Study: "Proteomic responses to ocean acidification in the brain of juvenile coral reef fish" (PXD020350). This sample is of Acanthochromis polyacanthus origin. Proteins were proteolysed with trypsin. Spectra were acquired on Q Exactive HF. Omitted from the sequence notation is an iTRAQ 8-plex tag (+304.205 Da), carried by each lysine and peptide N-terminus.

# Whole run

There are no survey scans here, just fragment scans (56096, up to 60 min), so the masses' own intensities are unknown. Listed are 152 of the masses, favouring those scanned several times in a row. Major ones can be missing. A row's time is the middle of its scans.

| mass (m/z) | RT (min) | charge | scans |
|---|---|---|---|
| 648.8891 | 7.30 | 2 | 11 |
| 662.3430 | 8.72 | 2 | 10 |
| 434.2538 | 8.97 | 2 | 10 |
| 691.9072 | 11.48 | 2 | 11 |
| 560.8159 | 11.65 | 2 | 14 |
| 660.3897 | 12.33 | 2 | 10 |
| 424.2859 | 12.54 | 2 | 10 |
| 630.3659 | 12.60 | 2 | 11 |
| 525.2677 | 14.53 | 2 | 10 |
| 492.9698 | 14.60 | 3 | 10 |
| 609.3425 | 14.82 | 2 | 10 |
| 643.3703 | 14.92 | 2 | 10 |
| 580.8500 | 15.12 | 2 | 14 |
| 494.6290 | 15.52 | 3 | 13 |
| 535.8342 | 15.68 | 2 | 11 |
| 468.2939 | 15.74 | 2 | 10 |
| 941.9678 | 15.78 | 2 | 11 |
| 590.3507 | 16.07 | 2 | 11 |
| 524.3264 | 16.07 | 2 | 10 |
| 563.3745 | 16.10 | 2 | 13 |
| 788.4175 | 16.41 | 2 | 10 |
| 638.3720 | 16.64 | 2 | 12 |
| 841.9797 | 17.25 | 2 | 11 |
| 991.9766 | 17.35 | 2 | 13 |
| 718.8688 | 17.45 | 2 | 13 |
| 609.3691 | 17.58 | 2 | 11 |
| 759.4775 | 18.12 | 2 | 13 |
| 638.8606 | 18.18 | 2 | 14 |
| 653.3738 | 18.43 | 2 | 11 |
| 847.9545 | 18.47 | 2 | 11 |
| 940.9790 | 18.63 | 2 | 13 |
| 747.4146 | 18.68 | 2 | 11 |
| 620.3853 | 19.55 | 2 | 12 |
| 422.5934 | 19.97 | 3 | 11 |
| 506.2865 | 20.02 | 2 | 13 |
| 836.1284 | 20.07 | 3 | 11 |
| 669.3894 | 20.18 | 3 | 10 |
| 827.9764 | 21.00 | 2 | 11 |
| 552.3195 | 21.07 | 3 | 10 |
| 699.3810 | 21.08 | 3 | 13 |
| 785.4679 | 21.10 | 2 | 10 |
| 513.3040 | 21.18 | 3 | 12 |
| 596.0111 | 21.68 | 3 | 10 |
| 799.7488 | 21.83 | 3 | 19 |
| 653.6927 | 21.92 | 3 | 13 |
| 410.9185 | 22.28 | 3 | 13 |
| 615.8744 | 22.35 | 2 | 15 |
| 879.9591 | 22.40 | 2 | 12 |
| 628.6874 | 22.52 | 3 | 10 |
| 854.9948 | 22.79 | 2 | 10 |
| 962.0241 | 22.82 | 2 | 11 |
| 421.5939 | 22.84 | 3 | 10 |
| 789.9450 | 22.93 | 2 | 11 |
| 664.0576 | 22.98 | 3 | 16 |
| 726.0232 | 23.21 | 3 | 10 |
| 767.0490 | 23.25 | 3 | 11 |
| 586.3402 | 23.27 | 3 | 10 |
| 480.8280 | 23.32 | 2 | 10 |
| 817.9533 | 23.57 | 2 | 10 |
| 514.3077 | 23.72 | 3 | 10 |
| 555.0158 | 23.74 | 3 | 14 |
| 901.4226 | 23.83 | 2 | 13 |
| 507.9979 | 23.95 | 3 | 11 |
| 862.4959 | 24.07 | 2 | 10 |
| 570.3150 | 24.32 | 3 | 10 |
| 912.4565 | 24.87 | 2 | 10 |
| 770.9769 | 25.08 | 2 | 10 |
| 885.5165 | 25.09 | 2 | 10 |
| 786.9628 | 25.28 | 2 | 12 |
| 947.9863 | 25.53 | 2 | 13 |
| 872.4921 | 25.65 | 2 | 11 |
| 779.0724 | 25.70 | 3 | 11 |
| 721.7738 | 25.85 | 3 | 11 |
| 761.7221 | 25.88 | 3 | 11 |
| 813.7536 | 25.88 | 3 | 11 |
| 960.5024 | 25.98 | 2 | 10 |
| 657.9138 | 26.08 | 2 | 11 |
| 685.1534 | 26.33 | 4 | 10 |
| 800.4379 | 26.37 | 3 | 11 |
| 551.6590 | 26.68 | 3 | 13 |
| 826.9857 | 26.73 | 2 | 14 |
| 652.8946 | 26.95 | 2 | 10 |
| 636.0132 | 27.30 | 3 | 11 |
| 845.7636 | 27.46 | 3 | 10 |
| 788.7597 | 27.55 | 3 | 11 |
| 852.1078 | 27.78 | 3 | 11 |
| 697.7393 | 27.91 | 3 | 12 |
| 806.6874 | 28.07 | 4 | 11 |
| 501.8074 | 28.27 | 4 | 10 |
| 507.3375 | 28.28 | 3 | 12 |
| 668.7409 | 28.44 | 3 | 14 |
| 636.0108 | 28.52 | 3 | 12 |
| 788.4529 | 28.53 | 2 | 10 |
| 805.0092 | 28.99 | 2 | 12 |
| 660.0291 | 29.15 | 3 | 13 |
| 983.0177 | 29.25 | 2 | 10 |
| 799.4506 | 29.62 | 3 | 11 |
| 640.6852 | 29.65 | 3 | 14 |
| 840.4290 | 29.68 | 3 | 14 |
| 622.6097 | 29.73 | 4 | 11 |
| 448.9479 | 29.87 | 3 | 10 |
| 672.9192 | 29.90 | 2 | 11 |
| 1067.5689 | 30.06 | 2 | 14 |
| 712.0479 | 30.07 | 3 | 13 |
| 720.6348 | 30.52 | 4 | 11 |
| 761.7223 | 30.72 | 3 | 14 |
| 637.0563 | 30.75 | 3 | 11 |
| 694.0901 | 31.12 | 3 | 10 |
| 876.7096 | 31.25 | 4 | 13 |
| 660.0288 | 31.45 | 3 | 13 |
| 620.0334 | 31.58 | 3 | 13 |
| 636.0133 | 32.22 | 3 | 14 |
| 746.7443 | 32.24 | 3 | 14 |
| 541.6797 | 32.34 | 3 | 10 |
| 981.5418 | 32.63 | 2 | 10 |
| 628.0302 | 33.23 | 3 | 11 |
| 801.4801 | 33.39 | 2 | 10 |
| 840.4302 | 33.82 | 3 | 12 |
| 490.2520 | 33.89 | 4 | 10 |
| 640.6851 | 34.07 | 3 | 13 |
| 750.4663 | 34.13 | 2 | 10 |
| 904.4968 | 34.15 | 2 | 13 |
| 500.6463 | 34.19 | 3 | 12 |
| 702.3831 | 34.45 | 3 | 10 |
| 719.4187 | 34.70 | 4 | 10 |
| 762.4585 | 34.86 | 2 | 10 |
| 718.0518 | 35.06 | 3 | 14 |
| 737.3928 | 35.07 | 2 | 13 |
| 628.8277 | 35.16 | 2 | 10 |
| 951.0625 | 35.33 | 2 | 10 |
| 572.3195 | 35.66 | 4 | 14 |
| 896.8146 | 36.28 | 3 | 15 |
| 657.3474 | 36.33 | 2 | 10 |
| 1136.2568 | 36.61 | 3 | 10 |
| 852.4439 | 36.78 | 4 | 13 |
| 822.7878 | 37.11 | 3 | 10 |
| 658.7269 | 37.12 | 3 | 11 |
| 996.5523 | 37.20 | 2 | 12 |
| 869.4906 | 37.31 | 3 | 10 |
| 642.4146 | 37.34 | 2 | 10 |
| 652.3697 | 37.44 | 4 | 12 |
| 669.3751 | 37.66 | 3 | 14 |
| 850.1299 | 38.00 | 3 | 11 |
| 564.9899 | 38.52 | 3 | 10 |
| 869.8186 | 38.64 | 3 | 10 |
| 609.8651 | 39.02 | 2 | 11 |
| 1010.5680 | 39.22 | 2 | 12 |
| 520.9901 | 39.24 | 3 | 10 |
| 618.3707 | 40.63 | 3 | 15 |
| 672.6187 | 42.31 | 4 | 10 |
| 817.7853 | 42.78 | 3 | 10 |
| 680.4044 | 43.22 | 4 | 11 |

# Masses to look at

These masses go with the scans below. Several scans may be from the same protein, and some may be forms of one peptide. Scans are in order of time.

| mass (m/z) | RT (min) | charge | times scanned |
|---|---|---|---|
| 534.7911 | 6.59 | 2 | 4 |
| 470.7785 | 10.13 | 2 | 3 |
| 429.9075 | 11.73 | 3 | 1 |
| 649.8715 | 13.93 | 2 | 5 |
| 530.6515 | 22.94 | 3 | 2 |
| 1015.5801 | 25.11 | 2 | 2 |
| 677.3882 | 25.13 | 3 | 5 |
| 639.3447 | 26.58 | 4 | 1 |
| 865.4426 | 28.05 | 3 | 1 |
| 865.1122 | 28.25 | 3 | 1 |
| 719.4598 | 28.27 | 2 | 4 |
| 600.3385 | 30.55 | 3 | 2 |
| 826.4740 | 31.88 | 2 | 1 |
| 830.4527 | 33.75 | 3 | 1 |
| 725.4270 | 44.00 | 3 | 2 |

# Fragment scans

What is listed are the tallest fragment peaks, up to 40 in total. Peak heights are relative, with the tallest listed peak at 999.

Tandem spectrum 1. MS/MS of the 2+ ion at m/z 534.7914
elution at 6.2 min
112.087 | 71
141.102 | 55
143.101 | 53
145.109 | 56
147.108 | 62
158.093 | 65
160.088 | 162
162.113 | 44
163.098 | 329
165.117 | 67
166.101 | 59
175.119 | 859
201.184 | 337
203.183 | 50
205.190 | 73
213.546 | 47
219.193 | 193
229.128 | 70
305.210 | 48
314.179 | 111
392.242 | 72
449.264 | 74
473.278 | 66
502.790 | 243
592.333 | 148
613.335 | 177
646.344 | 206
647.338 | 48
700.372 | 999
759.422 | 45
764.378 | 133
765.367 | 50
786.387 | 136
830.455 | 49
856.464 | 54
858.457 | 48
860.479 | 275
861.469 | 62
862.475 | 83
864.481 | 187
Proposed peptide: unidentified

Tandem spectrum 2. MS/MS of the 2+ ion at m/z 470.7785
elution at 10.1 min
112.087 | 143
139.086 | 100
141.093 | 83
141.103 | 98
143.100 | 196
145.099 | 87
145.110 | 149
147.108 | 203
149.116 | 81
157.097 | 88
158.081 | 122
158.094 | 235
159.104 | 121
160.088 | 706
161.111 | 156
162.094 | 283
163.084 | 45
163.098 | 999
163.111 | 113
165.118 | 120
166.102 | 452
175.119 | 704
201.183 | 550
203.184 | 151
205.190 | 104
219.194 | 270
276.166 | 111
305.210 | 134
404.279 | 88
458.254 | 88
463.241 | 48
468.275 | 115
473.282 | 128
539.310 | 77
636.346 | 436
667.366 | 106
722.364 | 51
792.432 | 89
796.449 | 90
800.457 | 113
Proposed peptide: none found

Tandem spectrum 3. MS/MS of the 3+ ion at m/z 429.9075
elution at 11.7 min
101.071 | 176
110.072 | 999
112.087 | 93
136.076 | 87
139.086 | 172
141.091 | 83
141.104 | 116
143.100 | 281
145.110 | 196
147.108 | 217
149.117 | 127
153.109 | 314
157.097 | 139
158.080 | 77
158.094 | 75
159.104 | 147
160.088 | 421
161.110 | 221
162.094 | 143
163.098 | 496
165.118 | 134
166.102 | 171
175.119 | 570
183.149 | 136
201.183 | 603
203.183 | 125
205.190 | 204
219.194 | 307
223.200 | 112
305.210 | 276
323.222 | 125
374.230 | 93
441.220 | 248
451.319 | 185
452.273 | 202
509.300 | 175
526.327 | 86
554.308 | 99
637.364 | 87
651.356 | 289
Proposed peptide: FGQPIHER [99%]
Marked peaks:
- imm. Q, 101.071
- imm. H, 110.072
- imm. R-17, 112.087
- y1-17, 158.094
- y1, 175.119
- intact tag, 305.210
- y3, 441.220
- b1, 452.273
- b2, 509.300
- y4, 554.308
- b3, 637.364
- y5, 651.356

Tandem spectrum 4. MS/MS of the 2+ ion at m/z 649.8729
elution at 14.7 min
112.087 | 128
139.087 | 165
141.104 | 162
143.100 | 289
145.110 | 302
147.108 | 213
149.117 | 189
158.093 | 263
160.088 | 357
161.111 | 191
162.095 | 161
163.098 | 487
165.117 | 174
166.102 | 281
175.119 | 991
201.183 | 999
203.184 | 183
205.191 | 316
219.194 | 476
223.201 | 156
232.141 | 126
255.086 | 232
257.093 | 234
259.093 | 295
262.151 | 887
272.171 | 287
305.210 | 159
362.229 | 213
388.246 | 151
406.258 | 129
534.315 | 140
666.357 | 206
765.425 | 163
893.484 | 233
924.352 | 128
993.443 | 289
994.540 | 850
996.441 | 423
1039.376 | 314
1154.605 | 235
Proposed peptide: TQVTVQYR [99%]
Marked peaks:
- imm. R-17, 112.087
- y1-17, 158.093
- y1, 175.119
- intact tag, 305.210
- b1, 406.258
- b2, 534.315
- y5, 666.357
- y6, 765.425
- y7, 893.484

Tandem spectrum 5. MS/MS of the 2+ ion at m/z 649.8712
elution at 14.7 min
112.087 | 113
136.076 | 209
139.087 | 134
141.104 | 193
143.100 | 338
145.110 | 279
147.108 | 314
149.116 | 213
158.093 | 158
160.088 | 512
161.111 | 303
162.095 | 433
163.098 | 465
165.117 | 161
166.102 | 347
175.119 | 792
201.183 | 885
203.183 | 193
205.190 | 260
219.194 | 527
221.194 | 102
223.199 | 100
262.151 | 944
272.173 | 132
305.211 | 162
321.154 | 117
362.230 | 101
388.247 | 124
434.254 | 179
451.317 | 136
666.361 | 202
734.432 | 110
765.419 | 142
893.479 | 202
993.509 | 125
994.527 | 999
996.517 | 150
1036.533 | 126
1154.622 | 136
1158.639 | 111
The same precursor as scan 4 and at about the same time. The peaks in common include that scan's y1, y5, y6 and y7.
Proposed peptide: TQVTVQYR [99%]
Marked peaks:
- imm. R-17, 112.087
- imm. Y, 136.076
- y1-17, 158.093
- y1, 175.119
- intact tag, 305.211
- y2-17, 321.154
- y5, 666.361
- b4, 734.432
- y6, 765.419
- y7, 893.479

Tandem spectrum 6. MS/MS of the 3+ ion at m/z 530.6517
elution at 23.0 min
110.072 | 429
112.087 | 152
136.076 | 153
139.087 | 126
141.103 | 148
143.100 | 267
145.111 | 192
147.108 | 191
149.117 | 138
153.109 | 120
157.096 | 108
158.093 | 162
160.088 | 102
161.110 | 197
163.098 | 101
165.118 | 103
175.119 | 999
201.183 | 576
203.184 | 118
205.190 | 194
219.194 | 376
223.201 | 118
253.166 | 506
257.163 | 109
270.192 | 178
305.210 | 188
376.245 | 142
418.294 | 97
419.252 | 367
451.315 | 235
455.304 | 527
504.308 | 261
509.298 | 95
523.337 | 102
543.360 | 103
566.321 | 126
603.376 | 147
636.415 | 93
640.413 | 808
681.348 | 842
Proposed peptide: NFDLRPGVIVR [99%]
Marked peaks:
- imm. R-17, 112.087
- internal GV, 157.096
- y1-17, 158.093
- y1, 175.119
- y2-17, 257.163
- internal LR, 270.192
- intact tag, 305.210
- b1, 419.252
- y8^2+, 455.304
- y9-17^2+, 504.308
- y5, 543.360
- b2, 566.321
- y6, 640.413
- b3, 681.348

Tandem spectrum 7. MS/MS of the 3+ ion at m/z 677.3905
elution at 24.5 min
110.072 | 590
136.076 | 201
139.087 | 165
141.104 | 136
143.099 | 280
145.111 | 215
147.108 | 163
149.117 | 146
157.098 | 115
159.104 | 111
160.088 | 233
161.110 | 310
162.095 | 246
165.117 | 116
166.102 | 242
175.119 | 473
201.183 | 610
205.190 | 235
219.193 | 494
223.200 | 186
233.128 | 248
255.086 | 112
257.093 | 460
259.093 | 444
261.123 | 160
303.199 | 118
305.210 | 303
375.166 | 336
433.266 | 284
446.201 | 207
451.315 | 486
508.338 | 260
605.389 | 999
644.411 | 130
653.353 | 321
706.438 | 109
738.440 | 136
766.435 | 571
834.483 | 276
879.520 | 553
Proposed peptide: QYGIIPYNATPGK [99%]
Marked peaks:
- imm. Y, 136.076
- y3^2+, 303.199
- intact tag, 305.210
- internal PYN, 375.166
- b1, 433.266
- internal PYNA, 446.201
- y1, 451.315
- y2, 508.338
- y3, 605.389
- b3, 653.353
- y4, 706.438
- a4, 738.440
- b4, 766.435
- b5, 879.520

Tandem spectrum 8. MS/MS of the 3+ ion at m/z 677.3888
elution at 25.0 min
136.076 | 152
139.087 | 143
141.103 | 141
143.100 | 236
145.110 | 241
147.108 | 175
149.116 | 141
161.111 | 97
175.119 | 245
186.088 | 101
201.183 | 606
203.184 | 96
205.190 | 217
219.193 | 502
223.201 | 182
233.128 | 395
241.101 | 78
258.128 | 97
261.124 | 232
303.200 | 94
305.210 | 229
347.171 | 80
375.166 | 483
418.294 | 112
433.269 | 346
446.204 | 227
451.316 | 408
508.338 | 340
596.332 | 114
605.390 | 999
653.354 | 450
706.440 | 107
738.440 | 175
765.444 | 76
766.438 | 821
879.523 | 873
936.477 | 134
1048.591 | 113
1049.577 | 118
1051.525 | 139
Same precursor as scan 7 and at about the same time. Recurring here: scan 7's b3, b4, b5, y1, y2, y3, y3^2+ and y4.
Proposed peptide: QYGIIPYNATPGK [99%]
Marked peaks:
- imm. Y, 136.076
- internal NA, 186.088
- internal PY-28, 233.128
- internal PY, 261.124
- y3^2+, 303.200
- intact tag, 305.210
- internal PYN, 375.166
- b1, 433.269
- internal PYNA, 446.204
- y1, 451.316
- y2, 508.338
- b2, 596.332
- y3, 605.390
- b3, 653.354
- y4, 706.440
- a4, 738.440
- b4, 766.438
- b5, 879.523

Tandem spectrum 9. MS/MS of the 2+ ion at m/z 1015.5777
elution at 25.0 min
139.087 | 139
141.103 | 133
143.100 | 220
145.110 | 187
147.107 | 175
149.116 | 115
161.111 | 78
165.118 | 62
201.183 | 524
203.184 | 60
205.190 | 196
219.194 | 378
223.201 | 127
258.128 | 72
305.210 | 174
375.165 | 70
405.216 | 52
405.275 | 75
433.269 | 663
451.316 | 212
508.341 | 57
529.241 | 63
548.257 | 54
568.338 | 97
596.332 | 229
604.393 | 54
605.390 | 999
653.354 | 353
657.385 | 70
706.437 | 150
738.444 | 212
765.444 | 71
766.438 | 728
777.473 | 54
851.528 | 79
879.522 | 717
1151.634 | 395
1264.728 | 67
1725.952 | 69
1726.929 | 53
Same neutral mass as scan 8, at another charge and at about the same time. The peaks in common include scan 8's b2, b3, b4, b5, y1, y2, y3 and y4.
Proposed peptide: QYGIIPYNATPGK [99%]
Marked peaks:
- intact tag, 305.210
- internal PYN, 375.165
- a1, 405.275
- b1, 433.269
- y1, 451.316
- y2, 508.341
- a2, 568.338
- b2, 596.332
- y3, 605.390
- b3, 653.354
- y4, 706.437
- a4, 738.444
- b4, 766.438
- y5, 777.473
- a5, 851.528
- b5, 879.522
- y8, 1151.634

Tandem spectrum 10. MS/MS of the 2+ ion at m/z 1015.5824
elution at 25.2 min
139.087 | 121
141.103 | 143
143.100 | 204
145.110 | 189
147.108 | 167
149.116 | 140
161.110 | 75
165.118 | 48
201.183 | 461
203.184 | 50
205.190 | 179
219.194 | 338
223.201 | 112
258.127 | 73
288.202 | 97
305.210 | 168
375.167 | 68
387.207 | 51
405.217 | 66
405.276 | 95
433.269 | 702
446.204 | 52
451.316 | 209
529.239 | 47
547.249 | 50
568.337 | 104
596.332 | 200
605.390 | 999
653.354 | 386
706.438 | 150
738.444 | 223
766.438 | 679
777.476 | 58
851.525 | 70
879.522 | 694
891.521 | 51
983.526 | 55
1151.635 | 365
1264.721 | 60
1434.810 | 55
Same neutral mass as scan 7, in a different charge state. Shared peaks include scan 7's b1, b3, b4, b5, y1, y3 and y4.
Proposed peptide: QYGIIPYNATPGK [99%]
Marked peaks:
- intact tag, 305.210
- internal PYN, 375.167
- a1, 405.276
- b1, 433.269
- internal PYNA, 446.204
- y1, 451.316
- internal PYNAT, 547.249
- a2, 568.337
- b2, 596.332
- y3, 605.390
- b3, 653.354
- y4, 706.438
- a4, 738.444
- b4, 766.438
- y5, 777.476
- a5, 851.525
- b5, 879.522
- y6, 891.521
- y8, 1151.635
- y9, 1264.721
- y11, 1434.810

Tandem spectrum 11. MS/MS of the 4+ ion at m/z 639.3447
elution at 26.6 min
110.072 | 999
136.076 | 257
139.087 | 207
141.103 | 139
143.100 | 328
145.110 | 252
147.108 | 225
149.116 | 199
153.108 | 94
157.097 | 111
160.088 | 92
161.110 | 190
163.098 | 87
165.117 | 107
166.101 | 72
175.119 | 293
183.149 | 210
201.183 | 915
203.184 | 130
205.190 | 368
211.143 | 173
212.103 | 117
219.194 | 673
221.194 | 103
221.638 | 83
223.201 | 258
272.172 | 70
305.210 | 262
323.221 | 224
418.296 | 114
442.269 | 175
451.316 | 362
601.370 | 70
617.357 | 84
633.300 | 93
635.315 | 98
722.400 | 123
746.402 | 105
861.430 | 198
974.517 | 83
Proposed peptide: AKDELYDHLDELEVTR [90%]
Marked peaks:
- imm. H, 110.072
- imm. Y, 136.076
- y1, 175.119
- intact tag, 305.210
- y5, 617.357
- b7^2+, 722.400
- y6, 746.402
- y7, 861.430
- y8, 974.517

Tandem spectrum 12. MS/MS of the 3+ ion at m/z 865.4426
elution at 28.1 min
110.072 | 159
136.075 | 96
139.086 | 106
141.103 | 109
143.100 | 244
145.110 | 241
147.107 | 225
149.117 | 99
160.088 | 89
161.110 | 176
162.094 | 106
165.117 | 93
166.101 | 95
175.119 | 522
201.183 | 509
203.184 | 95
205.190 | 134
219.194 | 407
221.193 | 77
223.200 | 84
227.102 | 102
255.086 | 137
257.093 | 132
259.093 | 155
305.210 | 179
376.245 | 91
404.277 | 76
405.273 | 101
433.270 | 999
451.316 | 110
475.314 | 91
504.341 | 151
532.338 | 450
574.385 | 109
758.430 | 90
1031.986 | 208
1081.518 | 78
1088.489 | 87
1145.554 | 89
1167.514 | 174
Proposed peptide: unassigned

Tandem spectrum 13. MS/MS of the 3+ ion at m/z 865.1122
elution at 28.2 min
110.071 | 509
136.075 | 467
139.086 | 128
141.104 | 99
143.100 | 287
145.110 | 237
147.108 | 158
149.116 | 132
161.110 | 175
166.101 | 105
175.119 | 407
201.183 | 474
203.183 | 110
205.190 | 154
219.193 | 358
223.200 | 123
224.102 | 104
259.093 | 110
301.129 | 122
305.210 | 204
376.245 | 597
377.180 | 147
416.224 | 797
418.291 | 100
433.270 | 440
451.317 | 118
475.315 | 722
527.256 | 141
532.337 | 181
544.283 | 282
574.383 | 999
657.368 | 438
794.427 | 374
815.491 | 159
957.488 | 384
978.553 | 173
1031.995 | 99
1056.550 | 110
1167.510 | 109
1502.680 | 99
Proposed peptide: AVVPSGYLDDDTVYHLQPSGR [99%]
Marked peaks:
- imm. H, 110.071
- imm. Y, 136.075
- y1, 175.119
- internal YH, 301.129
- intact tag, 305.210
- b1, 376.245
- y4, 416.224
- b2, 475.315
- y5-17, 527.256
- y5, 544.283
- b3, 574.383
- y6, 657.368
- y7, 794.427
- b6, 815.491
- y8, 957.488
- b7, 978.553
- y9, 1056.550
- y13, 1502.680

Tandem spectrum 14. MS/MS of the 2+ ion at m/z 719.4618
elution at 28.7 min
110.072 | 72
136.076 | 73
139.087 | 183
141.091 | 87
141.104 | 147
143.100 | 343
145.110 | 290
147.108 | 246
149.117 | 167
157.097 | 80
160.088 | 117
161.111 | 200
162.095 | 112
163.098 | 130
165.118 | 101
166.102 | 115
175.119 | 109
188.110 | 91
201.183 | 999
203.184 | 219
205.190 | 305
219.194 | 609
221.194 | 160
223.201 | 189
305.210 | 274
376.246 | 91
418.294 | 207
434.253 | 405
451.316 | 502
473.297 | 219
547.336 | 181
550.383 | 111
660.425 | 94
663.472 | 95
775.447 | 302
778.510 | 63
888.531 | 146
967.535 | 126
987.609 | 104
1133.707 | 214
Proposed peptide: ELLDIVK [90%]
Marked peaks:
- intact tag, 305.210
- b1, 434.253
- y1, 451.316
- b2, 547.336
- y2, 550.383
- b3, 660.425
- y3, 663.472
- b4, 775.447
- b5, 888.531
- b6, 987.609

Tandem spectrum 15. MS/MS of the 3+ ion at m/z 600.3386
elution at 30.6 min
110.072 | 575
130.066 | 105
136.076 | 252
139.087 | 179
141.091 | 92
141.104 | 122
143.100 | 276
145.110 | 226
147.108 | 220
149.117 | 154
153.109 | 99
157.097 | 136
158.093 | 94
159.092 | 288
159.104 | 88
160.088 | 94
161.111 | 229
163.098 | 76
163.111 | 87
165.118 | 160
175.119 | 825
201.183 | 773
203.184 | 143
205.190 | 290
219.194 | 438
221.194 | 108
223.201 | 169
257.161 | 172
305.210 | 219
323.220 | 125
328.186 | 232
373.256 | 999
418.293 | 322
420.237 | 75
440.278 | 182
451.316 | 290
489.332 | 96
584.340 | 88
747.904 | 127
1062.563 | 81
Proposed peptide: no peptide assigned

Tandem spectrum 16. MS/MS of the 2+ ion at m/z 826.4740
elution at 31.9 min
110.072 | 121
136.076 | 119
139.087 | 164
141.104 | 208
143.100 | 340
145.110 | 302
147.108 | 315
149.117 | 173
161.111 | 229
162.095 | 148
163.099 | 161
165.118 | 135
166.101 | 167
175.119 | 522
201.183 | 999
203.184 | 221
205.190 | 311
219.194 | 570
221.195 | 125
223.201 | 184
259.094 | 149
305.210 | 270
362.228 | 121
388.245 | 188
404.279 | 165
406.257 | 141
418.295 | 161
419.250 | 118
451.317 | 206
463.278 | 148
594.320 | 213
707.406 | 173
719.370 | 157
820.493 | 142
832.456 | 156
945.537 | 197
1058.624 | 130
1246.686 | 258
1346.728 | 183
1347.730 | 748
Proposed peptide: TGMILLAGEVTSR [99%]
Marked peaks:
- y1, 175.119
- b1, 406.257
- b2, 463.278
- b3, 594.320
- b4, 707.406
- y7, 719.370
- b5, 820.493
- y8, 832.456
- y9, 945.537
- y10, 1058.624
- y12, 1246.686

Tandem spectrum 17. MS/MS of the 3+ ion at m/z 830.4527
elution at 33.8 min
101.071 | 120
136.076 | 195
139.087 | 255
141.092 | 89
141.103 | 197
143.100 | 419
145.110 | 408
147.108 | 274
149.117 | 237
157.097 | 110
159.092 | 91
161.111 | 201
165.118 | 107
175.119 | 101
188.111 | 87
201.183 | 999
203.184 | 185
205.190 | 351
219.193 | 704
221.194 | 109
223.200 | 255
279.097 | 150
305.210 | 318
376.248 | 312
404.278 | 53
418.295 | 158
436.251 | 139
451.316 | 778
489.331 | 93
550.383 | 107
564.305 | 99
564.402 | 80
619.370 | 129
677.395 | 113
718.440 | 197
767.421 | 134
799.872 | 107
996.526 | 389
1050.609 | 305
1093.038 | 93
Proposed peptide: SNLVYDLAQMPSGSTGIK [90%]
Marked peaks:
- imm. Q, 101.071
- imm. Y, 136.076
- intact tag, 305.210
- y1, 451.316
- y2, 564.402
- b3, 619.370
- b4, 718.440
- b6, 996.526
- y8, 1050.609

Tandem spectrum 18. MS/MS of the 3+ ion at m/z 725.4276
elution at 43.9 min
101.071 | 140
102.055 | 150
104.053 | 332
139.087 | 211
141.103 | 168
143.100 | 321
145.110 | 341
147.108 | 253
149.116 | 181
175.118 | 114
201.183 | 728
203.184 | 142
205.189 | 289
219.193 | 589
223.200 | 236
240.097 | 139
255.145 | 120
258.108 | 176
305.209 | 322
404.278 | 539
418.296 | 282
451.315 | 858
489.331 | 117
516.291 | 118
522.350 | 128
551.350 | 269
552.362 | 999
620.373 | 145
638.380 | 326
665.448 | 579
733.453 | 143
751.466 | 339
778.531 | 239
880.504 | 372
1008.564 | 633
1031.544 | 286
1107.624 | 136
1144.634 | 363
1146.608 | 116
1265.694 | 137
Proposed peptide: VFSIEQVTGMLLTK [99%]
Marked peaks:
- imm. Q, 101.071
- imm. E, 102.055
- imm. M, 104.053
- internal EQ-18, 240.097
- internal EQ, 258.108
- intact tag, 305.209
- b1, 404.278
- y1, 451.315
- b2, 551.350
- y2, 552.362
- b3-18, 620.373
- b3, 638.380
- y3, 665.448
- b4-18, 733.453
- b4, 751.466
- y4, 778.531
- b5, 880.504
- b6, 1008.564
- b7, 1107.624
- b9, 1265.694

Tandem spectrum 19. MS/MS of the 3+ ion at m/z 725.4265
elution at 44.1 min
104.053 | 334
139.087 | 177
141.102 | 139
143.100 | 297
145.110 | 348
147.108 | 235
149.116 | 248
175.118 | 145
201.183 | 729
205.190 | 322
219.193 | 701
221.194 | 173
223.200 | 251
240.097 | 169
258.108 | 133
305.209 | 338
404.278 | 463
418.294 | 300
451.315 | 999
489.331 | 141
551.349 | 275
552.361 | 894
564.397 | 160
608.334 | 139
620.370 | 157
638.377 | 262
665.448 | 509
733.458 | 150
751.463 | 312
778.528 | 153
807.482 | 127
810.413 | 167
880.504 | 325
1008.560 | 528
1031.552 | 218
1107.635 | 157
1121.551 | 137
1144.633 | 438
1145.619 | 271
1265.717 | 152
The same precursor as scan 18 and at about the same time. Shared peaks include that scan's b4, b5, b6, b7, y1, y2, y3 and y4.
Proposed peptide: VFSIEQVTGMLLTK [99%]
Marked peaks:
- imm. M, 104.053
- internal EQ-18, 240.097
- internal EQ, 258.108
- intact tag, 305.209
- b1, 404.278
- y1, 451.315
- b2, 551.349
- y2, 552.361
- b3-18, 620.370
- b3, 638.377
- y3, 665.448
- b4-18, 733.458
- b4, 751.463
- y4, 778.528
- b5, 880.504
- b6, 1008.560
- b7, 1107.635

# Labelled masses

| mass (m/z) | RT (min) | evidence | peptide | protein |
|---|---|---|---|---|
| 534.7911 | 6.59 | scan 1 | no label | - |
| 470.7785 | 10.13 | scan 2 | no label | - |
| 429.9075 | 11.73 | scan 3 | FGQPIHER | Heat shock protein 4a (A0A3Q1G2K5) |
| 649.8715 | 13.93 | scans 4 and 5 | TQVTVQYR | S-adenosylmethionine synthase (A0A3Q1FZ94) |
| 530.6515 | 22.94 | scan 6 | NFDLRPGVIVR | S-adenosylmethionine synthase (A0A3Q1FZ94) |
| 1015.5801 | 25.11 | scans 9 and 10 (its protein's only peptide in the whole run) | QYGIIPYNATPGK | Glycoprotein M6B (A0A3Q1G9V5) (rests on one peptide) |
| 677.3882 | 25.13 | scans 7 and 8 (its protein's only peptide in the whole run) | QYGIIPYNATPGK | Glycoprotein M6B (A0A3Q1G9V5) (rests on one peptide) |
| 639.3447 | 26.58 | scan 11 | AKDELYDHLDELEVTR | Heat shock protein 4a (A0A3Q1G2K5) |
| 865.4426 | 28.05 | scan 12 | no label | - |
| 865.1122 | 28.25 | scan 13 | AVVPSGYLDDDTVYHLQPSGR | a variant or close relative of S-adenosylmethionine synthase (A0A3Q1FZ94) |
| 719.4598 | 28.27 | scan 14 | ELLDIVK | S-adenosylmethionine synthase (A0A3Q1FZ94) |
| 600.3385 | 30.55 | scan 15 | no label | - |
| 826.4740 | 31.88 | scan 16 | TGMILLAGEVTSR | S-adenosylmethionine synthase (A0A3Q1FZ94) |
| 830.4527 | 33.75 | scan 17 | SNLVYDLAQMPSGSTGIK | Heat shock protein 4a (A0A3Q1G2K5) |
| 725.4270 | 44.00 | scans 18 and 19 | VFSIEQVTGMLLTK | Heat shock protein 4a (A0A3Q1G2K5) |

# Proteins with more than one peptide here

- Scans 3, 11, 17, 18 and 19: 4 peptides of Heat shock protein 4a (A0A3Q1G2K5). These scans cover residues 85-102, 111-124, 680-687 and 717-732 of its 837 residues.
- Scans 4, 5, 6, 13, 14 and 16: 5 peptides of S-adenosylmethionine synthase (A0A3Q1FZ94) or of its close relatives.